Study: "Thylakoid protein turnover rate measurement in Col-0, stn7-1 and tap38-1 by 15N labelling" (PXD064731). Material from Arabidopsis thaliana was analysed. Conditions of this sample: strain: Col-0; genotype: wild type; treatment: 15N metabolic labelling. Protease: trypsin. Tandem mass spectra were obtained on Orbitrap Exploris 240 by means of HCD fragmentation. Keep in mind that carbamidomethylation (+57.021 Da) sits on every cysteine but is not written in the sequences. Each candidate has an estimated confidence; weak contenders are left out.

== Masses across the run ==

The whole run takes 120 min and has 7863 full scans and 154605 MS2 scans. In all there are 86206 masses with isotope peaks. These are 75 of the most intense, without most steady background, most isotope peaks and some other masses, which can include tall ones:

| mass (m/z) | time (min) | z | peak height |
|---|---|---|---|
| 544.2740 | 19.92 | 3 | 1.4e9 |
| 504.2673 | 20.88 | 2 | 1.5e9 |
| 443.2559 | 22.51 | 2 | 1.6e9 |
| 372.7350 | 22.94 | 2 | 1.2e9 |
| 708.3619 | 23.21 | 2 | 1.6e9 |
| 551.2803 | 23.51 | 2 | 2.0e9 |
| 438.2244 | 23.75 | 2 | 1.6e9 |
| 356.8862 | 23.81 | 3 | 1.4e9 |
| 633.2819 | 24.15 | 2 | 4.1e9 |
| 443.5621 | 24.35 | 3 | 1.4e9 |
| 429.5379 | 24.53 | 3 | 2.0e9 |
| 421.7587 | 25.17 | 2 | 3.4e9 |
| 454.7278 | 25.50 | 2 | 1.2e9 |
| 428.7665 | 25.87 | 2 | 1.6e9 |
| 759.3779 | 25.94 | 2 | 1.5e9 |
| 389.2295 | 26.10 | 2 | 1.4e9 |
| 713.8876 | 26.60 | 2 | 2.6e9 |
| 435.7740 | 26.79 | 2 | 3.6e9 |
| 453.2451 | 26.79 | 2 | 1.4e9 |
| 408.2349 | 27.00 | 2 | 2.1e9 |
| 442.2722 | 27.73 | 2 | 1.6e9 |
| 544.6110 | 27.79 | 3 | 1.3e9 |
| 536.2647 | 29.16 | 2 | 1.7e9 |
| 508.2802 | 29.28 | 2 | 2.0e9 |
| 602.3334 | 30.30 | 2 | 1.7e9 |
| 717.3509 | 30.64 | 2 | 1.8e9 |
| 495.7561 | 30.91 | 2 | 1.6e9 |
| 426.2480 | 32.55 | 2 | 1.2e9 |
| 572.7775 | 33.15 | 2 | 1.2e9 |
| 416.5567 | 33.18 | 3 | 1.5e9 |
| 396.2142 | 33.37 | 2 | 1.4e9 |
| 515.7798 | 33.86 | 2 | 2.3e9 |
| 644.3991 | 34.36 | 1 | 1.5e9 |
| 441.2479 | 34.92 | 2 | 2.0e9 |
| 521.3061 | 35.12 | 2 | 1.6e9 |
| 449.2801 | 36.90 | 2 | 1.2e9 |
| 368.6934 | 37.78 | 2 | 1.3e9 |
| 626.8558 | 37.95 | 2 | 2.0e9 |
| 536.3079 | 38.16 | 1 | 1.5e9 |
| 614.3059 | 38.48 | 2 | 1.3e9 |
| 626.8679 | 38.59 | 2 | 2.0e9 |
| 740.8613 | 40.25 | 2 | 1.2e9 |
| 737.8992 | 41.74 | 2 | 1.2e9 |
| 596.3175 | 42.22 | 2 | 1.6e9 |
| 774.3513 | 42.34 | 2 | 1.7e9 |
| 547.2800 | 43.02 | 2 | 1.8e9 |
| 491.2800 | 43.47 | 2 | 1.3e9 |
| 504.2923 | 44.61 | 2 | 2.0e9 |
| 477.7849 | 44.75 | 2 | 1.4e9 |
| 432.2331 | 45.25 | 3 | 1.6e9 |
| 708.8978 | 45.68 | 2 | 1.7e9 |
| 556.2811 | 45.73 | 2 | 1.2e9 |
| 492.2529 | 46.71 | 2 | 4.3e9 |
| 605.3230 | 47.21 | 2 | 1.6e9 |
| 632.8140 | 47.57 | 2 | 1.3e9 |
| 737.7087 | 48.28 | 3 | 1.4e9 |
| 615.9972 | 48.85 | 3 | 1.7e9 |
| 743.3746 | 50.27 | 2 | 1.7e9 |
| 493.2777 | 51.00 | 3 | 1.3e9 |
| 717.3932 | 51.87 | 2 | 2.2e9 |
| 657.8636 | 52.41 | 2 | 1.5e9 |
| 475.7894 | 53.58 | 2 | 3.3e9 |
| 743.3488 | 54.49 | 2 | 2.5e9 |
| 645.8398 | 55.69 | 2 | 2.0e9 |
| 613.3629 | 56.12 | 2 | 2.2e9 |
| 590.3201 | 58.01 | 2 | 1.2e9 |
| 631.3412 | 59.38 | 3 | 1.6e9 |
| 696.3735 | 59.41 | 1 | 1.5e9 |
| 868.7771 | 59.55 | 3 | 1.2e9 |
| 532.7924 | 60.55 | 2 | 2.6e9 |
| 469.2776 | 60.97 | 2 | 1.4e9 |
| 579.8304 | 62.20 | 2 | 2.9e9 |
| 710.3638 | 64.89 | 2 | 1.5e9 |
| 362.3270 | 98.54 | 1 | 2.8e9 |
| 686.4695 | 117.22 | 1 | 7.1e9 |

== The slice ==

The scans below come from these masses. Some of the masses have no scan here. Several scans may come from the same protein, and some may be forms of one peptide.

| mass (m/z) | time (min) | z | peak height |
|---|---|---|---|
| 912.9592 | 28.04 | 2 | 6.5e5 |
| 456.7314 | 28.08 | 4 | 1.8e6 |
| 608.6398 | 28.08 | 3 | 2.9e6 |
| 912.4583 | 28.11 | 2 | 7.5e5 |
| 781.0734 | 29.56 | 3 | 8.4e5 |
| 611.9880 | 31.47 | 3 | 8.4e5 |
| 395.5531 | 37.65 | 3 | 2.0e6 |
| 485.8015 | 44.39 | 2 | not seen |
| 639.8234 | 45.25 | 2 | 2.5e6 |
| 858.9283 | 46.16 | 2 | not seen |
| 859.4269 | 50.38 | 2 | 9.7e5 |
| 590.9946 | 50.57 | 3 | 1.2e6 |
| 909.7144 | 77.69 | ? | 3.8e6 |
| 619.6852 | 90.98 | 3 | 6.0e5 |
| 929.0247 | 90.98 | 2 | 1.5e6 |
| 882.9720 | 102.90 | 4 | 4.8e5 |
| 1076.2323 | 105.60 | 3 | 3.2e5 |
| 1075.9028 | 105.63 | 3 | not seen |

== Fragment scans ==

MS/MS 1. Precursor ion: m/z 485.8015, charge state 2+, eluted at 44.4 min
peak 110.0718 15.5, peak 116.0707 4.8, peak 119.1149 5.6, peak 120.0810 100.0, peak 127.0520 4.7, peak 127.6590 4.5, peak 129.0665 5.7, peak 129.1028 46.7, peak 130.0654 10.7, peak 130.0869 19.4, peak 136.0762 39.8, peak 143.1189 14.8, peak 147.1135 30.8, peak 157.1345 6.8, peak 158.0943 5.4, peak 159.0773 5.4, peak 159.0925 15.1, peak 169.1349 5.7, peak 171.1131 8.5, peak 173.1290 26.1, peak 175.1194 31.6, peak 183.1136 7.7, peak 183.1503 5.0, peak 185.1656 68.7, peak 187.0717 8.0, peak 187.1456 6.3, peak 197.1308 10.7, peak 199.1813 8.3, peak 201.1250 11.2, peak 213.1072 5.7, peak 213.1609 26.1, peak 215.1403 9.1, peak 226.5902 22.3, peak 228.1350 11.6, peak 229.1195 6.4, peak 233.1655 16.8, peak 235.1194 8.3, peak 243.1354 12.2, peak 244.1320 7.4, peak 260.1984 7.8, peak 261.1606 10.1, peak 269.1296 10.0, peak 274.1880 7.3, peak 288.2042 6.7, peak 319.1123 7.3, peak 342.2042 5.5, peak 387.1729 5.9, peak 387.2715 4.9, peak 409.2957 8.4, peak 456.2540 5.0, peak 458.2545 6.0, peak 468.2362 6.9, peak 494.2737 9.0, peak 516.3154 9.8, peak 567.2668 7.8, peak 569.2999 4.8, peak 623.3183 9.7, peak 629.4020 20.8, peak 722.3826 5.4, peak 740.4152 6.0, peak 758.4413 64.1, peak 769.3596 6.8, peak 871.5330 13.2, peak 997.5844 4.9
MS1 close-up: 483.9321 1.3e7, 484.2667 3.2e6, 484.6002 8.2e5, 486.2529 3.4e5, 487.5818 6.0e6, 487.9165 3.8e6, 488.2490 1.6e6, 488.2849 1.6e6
Interpretation: VLELEIVR [almost certain]
Source protein: Protein RETICULATA-RELATED 5, chloroplastic (RER5, Q9SIY5)
Fragment matches: {"y1-NH3+": 158.0943, "y1+": 175.1194, "a2+": 185.1656, "b2+": 213.1609, "y2+": 274.1880, "b3+": 342.2042, "y3+": 387.2715, "y4+": 516.3154, "y5+": 629.4020, "y6+": 758.4413, "y7+": 871.5330}

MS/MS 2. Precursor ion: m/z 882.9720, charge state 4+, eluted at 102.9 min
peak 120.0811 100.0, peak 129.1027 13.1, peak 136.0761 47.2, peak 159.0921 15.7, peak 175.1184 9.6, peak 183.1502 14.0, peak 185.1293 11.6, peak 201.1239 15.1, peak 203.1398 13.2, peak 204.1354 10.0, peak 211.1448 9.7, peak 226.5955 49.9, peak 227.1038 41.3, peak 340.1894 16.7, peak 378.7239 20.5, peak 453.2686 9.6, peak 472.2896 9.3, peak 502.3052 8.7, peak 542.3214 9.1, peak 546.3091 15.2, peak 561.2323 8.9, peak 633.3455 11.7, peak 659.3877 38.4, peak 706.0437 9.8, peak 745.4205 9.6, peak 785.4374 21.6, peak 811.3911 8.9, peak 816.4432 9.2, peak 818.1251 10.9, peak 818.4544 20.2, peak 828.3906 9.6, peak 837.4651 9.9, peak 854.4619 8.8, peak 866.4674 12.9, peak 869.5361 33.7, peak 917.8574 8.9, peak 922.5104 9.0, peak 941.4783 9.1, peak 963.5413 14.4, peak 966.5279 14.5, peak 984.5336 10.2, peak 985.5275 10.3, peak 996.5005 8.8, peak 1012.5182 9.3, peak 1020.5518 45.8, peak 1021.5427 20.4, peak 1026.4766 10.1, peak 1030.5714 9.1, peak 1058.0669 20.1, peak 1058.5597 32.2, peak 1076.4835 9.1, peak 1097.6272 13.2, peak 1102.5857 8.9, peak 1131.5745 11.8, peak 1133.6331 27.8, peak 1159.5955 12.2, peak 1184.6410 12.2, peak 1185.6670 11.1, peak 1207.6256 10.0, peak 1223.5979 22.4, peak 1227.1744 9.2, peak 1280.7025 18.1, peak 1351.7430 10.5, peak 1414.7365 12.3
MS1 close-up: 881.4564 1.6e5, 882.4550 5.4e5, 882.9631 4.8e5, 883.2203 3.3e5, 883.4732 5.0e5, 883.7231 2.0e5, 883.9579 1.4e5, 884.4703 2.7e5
Interpretation: FRLEIPILDDDSPSSLSQLAFSIFHDLPISR [highly likely]
Source protein: hypothetical protein (At3g20680, A0A384KMG1)
Fragment matches: {"imm F": 120.0811, "y1+": 175.1184, "EIP internal": 340.1894, "b6++": 378.7239, "y4+": 472.2896, "b4+": 546.3091, "b5+": 659.3877, "y7+": 837.4651, "b7+": 869.5361, "y16++": 922.5104, "y8-H2O+": 966.5279, "y8+": 984.5336, "y19++": 1058.0669, "y19++ isotope": 1058.5597, "b9+": 1097.6272, "y10+": 1184.6410, "b22-H2O++": 1207.6256, "b12+": 1414.7365}

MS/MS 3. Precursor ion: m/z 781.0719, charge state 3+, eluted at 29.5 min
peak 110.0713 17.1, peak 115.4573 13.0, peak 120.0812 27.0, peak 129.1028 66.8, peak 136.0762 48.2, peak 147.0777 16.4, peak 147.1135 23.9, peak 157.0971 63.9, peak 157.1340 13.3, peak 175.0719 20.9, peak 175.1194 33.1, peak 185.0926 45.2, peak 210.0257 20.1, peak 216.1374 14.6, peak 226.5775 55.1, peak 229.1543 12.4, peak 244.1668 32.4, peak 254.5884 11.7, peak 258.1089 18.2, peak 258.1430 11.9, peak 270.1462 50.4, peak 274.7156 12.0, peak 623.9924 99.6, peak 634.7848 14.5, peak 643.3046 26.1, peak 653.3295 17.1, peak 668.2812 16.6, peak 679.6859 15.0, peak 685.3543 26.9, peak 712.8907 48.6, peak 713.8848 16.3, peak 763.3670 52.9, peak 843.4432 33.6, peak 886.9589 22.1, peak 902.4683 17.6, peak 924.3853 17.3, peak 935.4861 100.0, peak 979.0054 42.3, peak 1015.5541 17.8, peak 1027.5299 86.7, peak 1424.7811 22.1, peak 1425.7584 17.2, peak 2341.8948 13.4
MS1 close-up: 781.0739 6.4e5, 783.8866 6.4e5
Interpretation: SSLPSPSSSSPPLSKEEAINQAK [highly likely]
Source protein: hypothetical protein (At3g20680, A0A384KMG1)
Fragment matches: {"y1-H2O+": 129.1028, "a2+": 147.0777, "y1+": 147.1135, "b2+": 175.0719, "b3-H2O+": 270.1462, "y20+++": 685.3543, "y13++": 712.8907, "y16++": 843.4432, "y17++": 886.9589, "y8+": 902.4683, "y18++": 935.4861, "y19++": 979.0054, "y20++": 1027.5299, "y13+": 1424.7811}

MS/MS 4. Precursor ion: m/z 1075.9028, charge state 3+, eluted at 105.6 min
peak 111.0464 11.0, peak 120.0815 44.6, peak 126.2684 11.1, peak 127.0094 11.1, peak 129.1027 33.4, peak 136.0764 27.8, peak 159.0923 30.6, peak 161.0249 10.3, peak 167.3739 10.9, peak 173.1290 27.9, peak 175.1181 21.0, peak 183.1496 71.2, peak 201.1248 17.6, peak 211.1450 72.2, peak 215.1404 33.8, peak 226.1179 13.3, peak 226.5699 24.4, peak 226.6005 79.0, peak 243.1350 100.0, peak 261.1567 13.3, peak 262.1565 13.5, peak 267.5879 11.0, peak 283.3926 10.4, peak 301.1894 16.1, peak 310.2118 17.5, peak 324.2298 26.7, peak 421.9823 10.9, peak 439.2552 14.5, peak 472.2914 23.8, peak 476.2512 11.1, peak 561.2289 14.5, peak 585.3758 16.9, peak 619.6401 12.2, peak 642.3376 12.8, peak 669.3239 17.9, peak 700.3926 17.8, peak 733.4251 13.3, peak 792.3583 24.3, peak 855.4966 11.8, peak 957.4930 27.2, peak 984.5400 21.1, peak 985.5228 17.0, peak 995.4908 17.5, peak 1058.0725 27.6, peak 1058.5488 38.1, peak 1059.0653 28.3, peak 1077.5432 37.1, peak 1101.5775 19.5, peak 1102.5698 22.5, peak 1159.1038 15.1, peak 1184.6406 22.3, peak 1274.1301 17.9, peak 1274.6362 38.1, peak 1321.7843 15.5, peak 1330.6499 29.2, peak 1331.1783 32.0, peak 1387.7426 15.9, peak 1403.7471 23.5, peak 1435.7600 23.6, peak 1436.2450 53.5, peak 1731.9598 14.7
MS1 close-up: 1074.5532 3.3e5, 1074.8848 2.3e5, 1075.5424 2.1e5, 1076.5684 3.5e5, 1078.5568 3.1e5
Relative to scan 2, the neutral mass is about 303.17 Da lighter. Shared peaks include scan 2's y1+, y4+, y8+, y10+ and y19++. Moved by the same mass: that scan's b4+ to 243.1350 (b2+ here).
Interpretation: LEIPILDDDSPSSLSQLAFSIFHDLPISR [highly likely]
Source protein: hypothetical protein (At3g20680, A0A384KMG1)
Fragment matches: {"imm F": 120.0815, "y1+": 175.1181, "a2+": 215.1404, "b2+": 243.1350, "y2+": 262.1565, "IPI internal": 324.2298, "PILD internal": 439.2552, "y4+": 472.2914, "y5+": 585.3758, "y6+": 700.3926, "y17-NH3++": 957.4930, "y8+": 984.5400, "y19++": 1058.0725, "y20++": 1101.5775, "y21++": 1159.1038, "y10+": 1184.6406, "y23++": 1274.1301, "y23++ isotope": 1274.6362, "y24++": 1330.6499, "y26++": 1435.7600}

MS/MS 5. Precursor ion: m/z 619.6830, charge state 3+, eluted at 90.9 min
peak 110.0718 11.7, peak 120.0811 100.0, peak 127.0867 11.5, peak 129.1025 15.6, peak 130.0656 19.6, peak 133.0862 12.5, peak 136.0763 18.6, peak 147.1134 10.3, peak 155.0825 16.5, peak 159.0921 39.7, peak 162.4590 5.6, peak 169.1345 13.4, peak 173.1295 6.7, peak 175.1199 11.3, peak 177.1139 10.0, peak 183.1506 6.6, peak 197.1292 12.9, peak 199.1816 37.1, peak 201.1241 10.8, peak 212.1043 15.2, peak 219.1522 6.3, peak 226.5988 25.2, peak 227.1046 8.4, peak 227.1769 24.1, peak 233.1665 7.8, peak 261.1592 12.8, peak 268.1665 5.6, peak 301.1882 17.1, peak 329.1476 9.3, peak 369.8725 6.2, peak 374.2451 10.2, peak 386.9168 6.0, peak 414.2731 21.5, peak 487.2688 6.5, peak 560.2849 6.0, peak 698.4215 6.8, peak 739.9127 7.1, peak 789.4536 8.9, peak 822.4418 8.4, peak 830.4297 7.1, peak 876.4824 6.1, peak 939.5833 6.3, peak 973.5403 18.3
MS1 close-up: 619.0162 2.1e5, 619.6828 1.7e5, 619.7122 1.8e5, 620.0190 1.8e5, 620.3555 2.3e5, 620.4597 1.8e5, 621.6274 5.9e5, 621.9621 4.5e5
Interpretation: LLFLWPNPSFIDPAVK [highly likely]
Source protein: hypothetical protein (At3g20680, A0A384KMG1)
Fragment matches: {"imm F": 120.0811, "y1-H2O+": 129.1025, "y1+": 147.1134, "imm W": 159.0921, "a2+": 199.1816, "PN internal": 212.1043, "b2+": 227.1769, "LF-CO internal": 233.1665, "LF internal": 261.1592, "PAV internal": 268.1665, "b3+": 374.2451, "y4+": 414.2731, "y9++": 487.2688, "y7+": 789.4536, "y8+": 876.4824, "y9+": 973.5403}

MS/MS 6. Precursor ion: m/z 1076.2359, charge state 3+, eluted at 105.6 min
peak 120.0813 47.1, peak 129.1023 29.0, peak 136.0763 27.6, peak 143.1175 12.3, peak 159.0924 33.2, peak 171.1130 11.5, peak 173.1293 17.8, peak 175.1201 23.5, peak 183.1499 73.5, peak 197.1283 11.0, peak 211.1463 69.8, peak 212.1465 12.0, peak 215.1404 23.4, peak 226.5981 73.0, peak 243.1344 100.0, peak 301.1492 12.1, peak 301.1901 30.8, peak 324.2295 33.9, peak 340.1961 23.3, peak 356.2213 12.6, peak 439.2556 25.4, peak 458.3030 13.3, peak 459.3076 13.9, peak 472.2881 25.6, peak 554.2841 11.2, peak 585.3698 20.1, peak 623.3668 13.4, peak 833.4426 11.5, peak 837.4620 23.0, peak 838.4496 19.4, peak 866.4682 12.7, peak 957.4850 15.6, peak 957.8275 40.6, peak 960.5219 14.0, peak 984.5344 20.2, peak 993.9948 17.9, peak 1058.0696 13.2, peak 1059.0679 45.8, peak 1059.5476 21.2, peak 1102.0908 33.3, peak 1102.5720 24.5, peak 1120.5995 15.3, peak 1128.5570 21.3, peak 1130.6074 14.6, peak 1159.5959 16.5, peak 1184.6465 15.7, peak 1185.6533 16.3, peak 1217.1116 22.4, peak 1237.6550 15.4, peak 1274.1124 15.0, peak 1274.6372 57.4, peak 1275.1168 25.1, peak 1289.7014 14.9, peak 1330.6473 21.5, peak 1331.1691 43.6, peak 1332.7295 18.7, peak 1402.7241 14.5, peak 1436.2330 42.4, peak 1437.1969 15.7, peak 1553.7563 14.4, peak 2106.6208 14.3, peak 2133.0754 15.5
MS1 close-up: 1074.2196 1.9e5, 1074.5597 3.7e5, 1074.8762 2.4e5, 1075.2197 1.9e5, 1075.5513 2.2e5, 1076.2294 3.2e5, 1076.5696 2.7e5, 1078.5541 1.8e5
Relative to scan 4, this peptide measures about 1.00 Da heavier. Shared peaks include scan 4's b2+, y1+, y4+, y5+, y8+ and y10+. Shifted by that mass, divided by the ion's charge: that scan's y20++ to 1102.0908, y21++ to 1159.5959, y23++ to 1274.6372, y24++ to 1331.1691, y26++ to 1436.2330.
Interpretation: LEIPILDDDSPSSLSQ[Deamidated]LAFSIFHDLPISR [highly likely]
Source protein: hypothetical protein (At3g20680, A0A384KMG1)
Fragment matches: {"imm F": 120.0813, "y1+": 175.1201, "a2+": 215.1404, "b2+": 243.1344, "IPI internal": 324.2295, "b3+": 356.2213, "PILD internal": 439.2556, "y4+": 472.2881, "PILDD internal": 554.2841, "y5+": 585.3698, "y7+": 837.4620, "y15++": 866.4682, "y26+++": 957.8275, "y8+": 984.5344, "y20++": 1102.0908, "y21++": 1159.5959, "y10+": 1184.6465, "y10+ isotope": 1185.6533, "y22++": 1217.1116, "y23++": 1274.6372, "y24++": 1331.1691, "y26++": 1436.2330}

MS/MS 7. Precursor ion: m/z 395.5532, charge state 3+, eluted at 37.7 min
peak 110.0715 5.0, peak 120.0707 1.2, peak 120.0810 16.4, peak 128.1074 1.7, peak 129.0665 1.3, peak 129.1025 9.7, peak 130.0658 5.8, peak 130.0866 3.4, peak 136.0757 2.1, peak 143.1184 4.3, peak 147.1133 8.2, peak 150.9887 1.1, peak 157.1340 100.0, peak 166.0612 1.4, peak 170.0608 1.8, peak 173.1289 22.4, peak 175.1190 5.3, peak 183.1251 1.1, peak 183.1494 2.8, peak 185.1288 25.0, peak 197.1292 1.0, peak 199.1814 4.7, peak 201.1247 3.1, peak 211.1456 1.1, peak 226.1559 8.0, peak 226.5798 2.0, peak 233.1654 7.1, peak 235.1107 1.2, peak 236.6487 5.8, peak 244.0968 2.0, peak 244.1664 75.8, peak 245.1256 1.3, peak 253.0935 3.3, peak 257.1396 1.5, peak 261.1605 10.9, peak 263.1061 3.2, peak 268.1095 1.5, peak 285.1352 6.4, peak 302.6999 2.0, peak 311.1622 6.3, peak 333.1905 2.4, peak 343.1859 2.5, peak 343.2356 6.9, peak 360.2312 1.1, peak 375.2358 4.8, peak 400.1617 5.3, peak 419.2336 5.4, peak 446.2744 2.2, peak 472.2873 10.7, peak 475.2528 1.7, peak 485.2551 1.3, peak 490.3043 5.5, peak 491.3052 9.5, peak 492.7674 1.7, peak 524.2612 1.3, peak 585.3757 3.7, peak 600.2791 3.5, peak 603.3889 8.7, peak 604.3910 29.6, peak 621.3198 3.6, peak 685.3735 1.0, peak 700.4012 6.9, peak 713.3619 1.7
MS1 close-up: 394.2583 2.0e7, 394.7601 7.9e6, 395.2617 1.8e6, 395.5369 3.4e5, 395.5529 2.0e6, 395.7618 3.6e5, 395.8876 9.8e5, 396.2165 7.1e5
Relative to scan 4, this peptide measures about 2041.05 Da lighter. Recurring here: that scan's y1+, y4+, y5+ and y6+.
Interpretation: SIFHDLPISR [highly likely]
Source protein: hypothetical protein (At3g20680, A0A384KMG1)
Fragment matches: {"imm H": 110.0715, "imm F": 120.0810, "a2+": 173.1289, "y1+": 175.1190, "b2+": 201.1247, "y4++": 236.6487, "y2-NH3+": 245.1256, "y3+": 375.2358, "FHD internal": 400.1617, "y7++": 419.2336, "y4+": 472.2873, "b4+": 485.2551, "y8++": 492.7674, "y5+": 585.3757, "b5+": 600.2791, "a6+": 685.3735, "y6+": 700.4012, "b6+": 713.3619}

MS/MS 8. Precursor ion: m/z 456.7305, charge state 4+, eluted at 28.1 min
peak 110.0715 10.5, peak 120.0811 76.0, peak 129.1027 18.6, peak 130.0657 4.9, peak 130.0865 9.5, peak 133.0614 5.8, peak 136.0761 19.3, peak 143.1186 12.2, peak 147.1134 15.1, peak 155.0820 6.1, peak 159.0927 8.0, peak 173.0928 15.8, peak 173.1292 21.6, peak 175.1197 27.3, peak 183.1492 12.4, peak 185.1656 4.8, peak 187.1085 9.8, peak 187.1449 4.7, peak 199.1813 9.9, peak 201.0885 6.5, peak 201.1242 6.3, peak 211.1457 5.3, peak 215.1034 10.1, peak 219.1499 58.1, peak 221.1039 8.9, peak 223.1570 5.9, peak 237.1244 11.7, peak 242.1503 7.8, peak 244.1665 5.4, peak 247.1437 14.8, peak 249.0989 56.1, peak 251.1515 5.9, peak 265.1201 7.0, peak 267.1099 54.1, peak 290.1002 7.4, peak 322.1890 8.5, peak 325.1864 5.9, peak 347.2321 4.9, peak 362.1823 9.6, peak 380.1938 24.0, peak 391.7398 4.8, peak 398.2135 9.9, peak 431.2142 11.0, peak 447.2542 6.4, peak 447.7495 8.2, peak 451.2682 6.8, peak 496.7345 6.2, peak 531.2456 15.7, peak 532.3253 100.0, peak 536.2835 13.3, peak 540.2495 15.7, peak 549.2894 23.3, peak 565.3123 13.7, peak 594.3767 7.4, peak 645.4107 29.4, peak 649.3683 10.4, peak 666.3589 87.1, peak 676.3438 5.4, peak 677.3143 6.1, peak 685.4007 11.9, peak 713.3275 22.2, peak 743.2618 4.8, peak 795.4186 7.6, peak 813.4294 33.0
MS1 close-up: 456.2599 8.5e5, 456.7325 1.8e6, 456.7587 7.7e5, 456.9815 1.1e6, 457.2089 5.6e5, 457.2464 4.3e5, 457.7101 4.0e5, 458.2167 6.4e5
Interpretation: SDSIHHIAMSPVSDSLK [highly likely]
Source protein: hypothetical protein (At3g20680, A0A384KMG1)
Fragment matches: {"imm H": 110.0715, "y1-H2O+": 129.1027, "y1-NH3+": 130.0865, "y1+": 147.1134, "b3+": 290.1002, "y3+": 347.2321, "b8++": 431.2142, "b9++": 496.7345, "b10-H2O++": 531.2456, "b5+": 540.2495, "y5+": 549.2894}

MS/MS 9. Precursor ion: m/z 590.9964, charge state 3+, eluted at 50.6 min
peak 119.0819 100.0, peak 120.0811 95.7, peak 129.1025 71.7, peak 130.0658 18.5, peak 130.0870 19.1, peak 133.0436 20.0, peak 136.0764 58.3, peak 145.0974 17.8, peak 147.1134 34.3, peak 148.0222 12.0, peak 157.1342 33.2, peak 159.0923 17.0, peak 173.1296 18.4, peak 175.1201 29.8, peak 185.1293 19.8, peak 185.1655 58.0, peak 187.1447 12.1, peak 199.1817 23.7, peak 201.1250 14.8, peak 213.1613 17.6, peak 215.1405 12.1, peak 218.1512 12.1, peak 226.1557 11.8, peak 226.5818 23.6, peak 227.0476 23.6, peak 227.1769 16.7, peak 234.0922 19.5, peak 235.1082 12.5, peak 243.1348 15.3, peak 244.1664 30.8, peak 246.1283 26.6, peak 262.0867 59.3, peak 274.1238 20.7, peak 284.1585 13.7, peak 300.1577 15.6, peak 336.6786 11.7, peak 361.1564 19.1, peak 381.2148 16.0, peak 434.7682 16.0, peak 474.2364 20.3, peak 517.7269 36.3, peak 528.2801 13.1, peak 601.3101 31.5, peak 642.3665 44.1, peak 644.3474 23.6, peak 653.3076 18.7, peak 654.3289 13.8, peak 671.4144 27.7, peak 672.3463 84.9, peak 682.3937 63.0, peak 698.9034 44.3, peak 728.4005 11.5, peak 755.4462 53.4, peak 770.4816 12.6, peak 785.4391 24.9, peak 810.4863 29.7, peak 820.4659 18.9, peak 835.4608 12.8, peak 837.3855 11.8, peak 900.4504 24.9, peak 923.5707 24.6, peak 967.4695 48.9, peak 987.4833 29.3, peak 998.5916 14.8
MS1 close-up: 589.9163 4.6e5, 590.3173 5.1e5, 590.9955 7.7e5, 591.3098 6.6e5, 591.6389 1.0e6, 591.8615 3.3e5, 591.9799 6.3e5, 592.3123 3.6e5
Interpretation: TCLLSCLIKPLNNPK [almost certain]
Source protein: hypothetical protein (At3g20680, A0A384KMG1)
Fragment matches: {"y1-H2O+": 129.1025, "y1-NH3+": 130.0870, "imm C(cam)": 133.0436, "y1+": 147.1134, "y2-H2O+": 226.1557, "a2+": 234.0922, "y2+": 244.1664, "b2+": 262.0867, "LSC internal": 361.1564, "CLLS internal": 474.2364, "y11++": 642.3665, "y6+": 682.3937, "y12++": 698.9034, "y13++": 755.4462, "y7+": 810.4863, "y14++": 835.4608, "y8+": 923.5707}
Probably mixed in: ERPAFALSGDSLFYAK/3 at m/z 591.31, with y2+ 218.1512, y3+ 381.2148, y4+ 528.2801, b5+ 601.3101, b6+ 672.3463, y6+ 728.4005, y8+ 900.4504, y9+ 987.4833

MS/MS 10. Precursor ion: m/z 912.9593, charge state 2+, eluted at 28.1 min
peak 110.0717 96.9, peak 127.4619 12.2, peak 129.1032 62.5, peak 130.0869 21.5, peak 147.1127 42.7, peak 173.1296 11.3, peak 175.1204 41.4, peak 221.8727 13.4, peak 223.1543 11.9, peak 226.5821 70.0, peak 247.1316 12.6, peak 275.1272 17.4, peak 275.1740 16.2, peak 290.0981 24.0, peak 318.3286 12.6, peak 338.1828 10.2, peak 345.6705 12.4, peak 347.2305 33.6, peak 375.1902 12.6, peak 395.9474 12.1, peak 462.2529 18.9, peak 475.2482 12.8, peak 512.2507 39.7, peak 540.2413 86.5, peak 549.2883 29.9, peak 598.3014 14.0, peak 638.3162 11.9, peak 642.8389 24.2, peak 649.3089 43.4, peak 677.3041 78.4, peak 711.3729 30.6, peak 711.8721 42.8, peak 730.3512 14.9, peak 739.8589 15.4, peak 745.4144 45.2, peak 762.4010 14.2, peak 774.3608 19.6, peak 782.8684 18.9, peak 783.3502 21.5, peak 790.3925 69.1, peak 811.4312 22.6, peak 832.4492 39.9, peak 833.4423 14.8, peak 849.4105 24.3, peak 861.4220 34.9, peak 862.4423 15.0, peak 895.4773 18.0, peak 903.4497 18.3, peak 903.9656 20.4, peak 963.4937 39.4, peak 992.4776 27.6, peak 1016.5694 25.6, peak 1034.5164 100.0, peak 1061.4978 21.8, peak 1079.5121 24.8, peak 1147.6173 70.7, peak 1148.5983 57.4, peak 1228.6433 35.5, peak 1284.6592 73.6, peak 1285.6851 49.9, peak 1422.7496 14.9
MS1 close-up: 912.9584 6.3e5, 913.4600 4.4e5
Interpretation: SDSIHHIAMSPVSDSLK at M+1 [almost certain]
Source protein: hypothetical protein (At3g20680, A0A384KMG1)
Fragment matches: {"imm H": 110.0717, "y1-H2O+": 129.1032, "y1-NH3+": 130.0869, "y1+": 147.1127, "HH-CO internal": 247.1316, "HH internal": 275.1272, "b3+": 290.0981, "SIH internal": 338.1828, "y3+": 347.2305, "y4+": 462.2529, "SIHH internal": 475.2482, "a5+": 512.2507, "b5+": 540.2413, "y5+": 549.2883, "b12++": 638.3162, "y12++": 642.8389, "a6+": 649.3089, "b6+": 677.3041, "y13++": 711.3729, "y13++ isotope": 711.8721, "b14-H2O++": 730.3512, "y7+": 745.4144, "b15++": 782.8684, "b7+": 790.3925, "y15++": 811.4312, "y8+": 832.4492, "b8+": 861.4220, "p-H2O++": 903.4497, "y9+": 963.4937, "b9+": 992.4776, "y10+": 1034.5164, "b10-H2O+": 1061.4978, "b10+": 1079.5121, "y11+": 1147.6173, "y12+": 1284.6592}

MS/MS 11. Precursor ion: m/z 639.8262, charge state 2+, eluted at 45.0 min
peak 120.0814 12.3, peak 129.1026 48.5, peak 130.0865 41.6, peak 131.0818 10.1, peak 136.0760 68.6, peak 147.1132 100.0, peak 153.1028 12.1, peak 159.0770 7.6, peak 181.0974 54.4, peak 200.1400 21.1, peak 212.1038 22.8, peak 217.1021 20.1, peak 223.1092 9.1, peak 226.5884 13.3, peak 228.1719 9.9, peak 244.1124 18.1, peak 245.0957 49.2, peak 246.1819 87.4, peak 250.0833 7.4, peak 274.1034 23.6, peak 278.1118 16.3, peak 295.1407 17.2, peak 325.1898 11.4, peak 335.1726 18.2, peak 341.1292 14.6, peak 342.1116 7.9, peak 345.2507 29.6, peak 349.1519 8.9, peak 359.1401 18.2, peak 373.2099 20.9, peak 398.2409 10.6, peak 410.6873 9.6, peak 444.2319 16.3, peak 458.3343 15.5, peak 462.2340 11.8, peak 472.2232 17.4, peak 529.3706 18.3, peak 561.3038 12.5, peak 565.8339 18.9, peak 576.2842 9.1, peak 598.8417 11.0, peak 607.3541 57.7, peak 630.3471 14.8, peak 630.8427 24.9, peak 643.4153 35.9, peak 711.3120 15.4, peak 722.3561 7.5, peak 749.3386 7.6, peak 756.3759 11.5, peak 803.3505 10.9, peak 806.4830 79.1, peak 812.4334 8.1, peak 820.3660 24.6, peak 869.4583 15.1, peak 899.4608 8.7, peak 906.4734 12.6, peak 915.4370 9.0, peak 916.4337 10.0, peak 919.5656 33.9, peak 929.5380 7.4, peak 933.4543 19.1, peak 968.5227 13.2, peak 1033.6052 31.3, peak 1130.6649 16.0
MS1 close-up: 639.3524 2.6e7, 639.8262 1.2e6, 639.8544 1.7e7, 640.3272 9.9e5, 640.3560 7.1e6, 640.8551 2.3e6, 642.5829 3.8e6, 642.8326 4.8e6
Interpretation: SADVAIFMAPEK [almost certain]
Source protein: hypothetical protein (At3g20680, A0A384KMG1)
Fragment matches: {"imm F": 120.0814, "y1-H2O+": 129.1026, "y1-NH3+": 130.0865, "a2+": 131.0818, "y1+": 147.1132, "b2+": 159.0770, "b3+": 274.1034, "y3+": 373.2099, "y6+": 722.3561, "y8+": 906.4734}
Probably mixed in: M[Oxidation]PNIYNALVVK/2 at m/z 639.35, with b2+ 245.0957, y2+ 246.1819, y3+ 345.2507, b3+ 359.1401, y4+ 458.3343, b4+ 472.2232, y5+ 529.3706, y6+ 643.4153, y7+ 806.4830, b7+ 820.3660, y8+ 919.5656, b8+ 933.4543, y9+ 1033.6052, y10+ 1130.6649

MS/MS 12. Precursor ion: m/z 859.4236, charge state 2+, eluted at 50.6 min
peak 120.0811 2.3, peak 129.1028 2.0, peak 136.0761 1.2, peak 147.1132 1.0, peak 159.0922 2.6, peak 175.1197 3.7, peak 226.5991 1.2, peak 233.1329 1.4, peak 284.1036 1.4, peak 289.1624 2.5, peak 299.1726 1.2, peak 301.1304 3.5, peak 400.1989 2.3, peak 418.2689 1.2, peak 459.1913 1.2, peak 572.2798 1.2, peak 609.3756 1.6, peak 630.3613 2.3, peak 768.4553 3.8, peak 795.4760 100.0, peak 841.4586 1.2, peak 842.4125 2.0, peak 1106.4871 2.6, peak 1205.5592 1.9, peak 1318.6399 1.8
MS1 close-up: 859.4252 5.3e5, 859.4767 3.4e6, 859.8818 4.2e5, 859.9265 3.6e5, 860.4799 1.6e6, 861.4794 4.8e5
Interpretation: WNVLVEEEEGN[Deamidated]GTLK [more likely than not]
Source protein: hypothetical protein (At3g20680, A0A384KMG1), if the peptide is right
Fragment matches: {"y1-H2O+": 129.1028, "y1+": 147.1132, "imm W": 159.0922, "b2-NH3+": 284.1036, "b2+": 301.1304, "b3+": 400.1989, "y4+": 418.2689, "y10+": 1106.4871, "y11+": 1205.5592, "y12+": 1318.6399}

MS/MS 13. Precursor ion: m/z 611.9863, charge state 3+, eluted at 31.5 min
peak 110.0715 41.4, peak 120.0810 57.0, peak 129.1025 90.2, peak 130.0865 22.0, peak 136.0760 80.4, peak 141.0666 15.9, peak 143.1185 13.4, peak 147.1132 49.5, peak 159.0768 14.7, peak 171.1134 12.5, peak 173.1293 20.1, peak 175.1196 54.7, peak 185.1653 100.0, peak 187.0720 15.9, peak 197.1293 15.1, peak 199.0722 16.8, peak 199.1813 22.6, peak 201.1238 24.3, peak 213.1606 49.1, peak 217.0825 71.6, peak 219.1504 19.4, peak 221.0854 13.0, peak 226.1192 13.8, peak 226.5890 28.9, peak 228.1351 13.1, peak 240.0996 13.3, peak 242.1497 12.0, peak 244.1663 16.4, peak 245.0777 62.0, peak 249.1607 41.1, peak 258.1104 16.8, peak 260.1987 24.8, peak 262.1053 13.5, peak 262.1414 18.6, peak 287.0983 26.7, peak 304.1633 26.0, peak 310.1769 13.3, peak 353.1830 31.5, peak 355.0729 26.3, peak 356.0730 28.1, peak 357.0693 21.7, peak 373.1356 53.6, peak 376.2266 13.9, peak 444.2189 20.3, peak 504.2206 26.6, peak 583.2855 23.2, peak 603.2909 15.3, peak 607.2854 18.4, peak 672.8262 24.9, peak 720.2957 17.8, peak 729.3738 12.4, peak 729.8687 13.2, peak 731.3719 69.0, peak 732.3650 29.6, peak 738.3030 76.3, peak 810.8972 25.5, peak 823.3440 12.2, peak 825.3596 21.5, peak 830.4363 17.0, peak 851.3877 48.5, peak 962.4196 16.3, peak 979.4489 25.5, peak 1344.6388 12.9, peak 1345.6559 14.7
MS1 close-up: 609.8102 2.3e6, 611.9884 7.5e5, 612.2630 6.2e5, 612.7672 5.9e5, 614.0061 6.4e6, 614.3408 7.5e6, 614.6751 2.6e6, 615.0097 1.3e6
Interpretation: IVYLGEAEQVPTRDDK at M+1 [highly likely]
Source protein: Protein RETICULATA-RELATED 5, chloroplastic (RER5, Q9SIY5)
Fragment matches: {"y1-H2O+": 129.1025, "y1-NH3+": 130.0865, "imm Y": 136.0760, "y1+": 147.1132, "a2+": 185.1653, "b2+": 213.1606, "GEA-H2O internal": 240.0996, "GEA internal": 258.1104, "y2+": 262.1414, "b3+": 376.2266, "y12++": 672.8262, "y13++": 729.3738, "y6+": 731.3719, "y14++": 810.8972, "y7+": 830.4363, "y12+": 1344.6388}

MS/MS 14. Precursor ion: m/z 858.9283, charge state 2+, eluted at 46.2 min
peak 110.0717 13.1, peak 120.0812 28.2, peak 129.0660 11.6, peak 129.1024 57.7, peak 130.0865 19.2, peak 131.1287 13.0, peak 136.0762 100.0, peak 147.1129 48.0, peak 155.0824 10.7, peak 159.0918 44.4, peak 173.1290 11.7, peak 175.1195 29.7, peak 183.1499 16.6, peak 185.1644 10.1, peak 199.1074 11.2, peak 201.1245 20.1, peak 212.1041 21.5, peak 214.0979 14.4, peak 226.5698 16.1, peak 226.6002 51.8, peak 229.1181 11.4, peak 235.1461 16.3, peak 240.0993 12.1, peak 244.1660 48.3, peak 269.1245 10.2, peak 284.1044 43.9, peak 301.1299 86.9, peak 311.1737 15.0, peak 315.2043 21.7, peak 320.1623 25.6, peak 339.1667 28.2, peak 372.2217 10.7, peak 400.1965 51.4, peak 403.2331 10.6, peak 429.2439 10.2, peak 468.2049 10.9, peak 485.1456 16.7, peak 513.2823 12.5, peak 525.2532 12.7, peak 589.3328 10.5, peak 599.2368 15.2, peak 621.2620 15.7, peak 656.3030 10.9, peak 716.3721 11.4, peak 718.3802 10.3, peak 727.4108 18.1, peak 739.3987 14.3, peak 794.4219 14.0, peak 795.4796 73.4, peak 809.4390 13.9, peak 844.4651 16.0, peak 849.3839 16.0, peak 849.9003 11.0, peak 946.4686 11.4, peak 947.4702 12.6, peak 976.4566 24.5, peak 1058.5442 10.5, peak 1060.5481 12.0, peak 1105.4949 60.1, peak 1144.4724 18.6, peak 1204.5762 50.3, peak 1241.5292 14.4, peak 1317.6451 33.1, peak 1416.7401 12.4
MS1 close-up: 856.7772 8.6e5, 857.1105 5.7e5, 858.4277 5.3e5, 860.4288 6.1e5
Interpretation: WNVLVEEEEGNGTLK [almost certain]
Source protein: hypothetical protein (At3g20680, A0A384KMG1)
Fragment matches: {"y1-H2O+": 129.1024, "y1-NH3+": 130.0865, "y1+": 147.1129, "imm W": 159.0918, "b2-NH3+": 284.1044, "b2+": 301.1299, "b3+": 400.1965, "b4+": 513.2823, "y6+": 589.3328, "y7+": 718.3802, "y9+": 976.4566, "y10+": 1105.4949, "y11+": 1204.5762, "y12+": 1317.6451, "y13+": 1416.7401}

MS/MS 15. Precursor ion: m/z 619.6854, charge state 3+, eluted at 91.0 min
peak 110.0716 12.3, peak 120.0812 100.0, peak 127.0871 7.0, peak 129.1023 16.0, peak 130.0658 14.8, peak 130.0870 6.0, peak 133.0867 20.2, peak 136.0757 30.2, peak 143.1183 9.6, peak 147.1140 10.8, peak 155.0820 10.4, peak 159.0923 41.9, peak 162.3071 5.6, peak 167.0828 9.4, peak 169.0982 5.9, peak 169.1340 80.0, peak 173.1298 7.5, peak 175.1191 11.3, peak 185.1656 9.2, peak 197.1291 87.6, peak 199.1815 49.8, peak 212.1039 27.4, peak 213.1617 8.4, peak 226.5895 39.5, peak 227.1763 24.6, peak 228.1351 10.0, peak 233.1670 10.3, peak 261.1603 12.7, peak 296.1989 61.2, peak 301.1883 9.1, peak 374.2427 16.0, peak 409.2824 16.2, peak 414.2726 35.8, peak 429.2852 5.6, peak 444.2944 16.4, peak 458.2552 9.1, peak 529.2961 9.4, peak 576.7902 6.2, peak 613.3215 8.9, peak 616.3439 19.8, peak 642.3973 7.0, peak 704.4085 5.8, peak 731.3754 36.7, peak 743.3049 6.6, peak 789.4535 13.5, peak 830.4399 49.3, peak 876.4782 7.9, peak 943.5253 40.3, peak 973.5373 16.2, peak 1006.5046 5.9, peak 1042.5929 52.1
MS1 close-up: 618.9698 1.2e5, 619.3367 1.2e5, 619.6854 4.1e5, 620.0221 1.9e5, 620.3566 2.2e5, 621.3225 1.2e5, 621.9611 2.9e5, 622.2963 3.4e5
The same precursor as scan 5 and at about the same time. Shared peaks include that scan's b2+, b3+, y1+, y4+, y7+, y8+ and y9+.
Interpretation: LLFLWPNPSFIDPAVK [almost certain]
Source protein: hypothetical protein (At3g20680, A0A384KMG1)
Fragment matches: {"imm F": 120.0812, "y1-H2O+": 129.1023, "y1-NH3+": 130.0870, "y1+": 147.1140, "imm W": 159.0923, "a2+": 199.1815, "b2+": 227.1763, "b3+": 374.2427, "y4+": 414.2726, "y5+": 529.2961, "y7+": 789.4535, "y8+": 876.4782, "y9+": 973.5373}

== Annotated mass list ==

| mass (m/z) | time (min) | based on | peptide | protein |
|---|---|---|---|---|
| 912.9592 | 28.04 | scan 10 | SDSIHHIAMSPVSDSLK at M+1 | hypothetical protein (A0A384KMG1) |
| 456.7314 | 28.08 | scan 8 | SDSIHHIAMSPVSDSLK | hypothetical protein (A0A384KMG1) |
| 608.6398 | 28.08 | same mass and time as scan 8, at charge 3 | SDSIHHIAMSPVSDSLK | hypothetical protein (A0A384KMG1) |
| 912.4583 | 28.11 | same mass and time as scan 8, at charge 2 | SDSIHHIAMSPVSDSLK | hypothetical protein (A0A384KMG1) |
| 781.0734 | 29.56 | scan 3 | SSLPSPSSSSPPLSKEEAINQAK | hypothetical protein (A0A384KMG1) |
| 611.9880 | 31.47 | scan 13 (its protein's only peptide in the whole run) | IVYLGEAEQVPTRDDK at M+1 | RER5 (rests on one peptide) |
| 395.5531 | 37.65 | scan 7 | SIFHDLPISR | hypothetical protein (A0A384KMG1) |
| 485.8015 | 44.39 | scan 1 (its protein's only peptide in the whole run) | VLELEIVR | RER5 (rests on one peptide) |
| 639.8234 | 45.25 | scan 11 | SADVAIFMAPEK | hypothetical protein (A0A384KMG1) |
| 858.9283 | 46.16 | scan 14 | WNVLVEEEEGNGTLK | hypothetical protein (A0A384KMG1) |
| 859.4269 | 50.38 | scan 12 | WNVLVEEEEGN[Deamidated]GTLK (uncertain) | hypothetical protein (A0A384KMG1), if the peptide is right |
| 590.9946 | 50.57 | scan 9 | TCLLSCLIKPLNNPK | hypothetical protein (A0A384KMG1) |
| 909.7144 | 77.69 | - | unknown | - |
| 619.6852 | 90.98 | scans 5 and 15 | LLFLWPNPSFIDPAVK | hypothetical protein (A0A384KMG1) |
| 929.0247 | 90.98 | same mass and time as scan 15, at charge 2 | LLFLWPNPSFIDPAVK | hypothetical protein (A0A384KMG1) |
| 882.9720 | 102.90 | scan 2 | FRLEIPILDDDSPSSLSQLAFSIFHDLPISR | hypothetical protein (A0A384KMG1) |
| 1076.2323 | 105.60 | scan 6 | LEIPILDDDSPSSLSQ[Deamidated]LAFSIFHDLPISR | hypothetical protein (A0A384KMG1) |
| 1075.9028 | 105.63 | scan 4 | LEIPILDDDSPSSLSQLAFSIFHDLPISR | hypothetical protein (A0A384KMG1) |

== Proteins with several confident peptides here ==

- Scans 1 and 13: 2 peptides of Protein RETICULATA-RELATED 5, chloroplastic (RER5, Q9SIY5). These scans cover residues 152-175 of its 735 residues.
- Scans 2, 3, 4, 5, 6, 7, 8, 9, 10, 11, 14 and 15: 9 peptides of hypothetical protein (At3g20680, A0A384KMG1). These scans cover residues 62-99, 113-143, 150-165, 169-185, 190-201 and 278-292 of its 338 residues. Scan 12 may belong here too.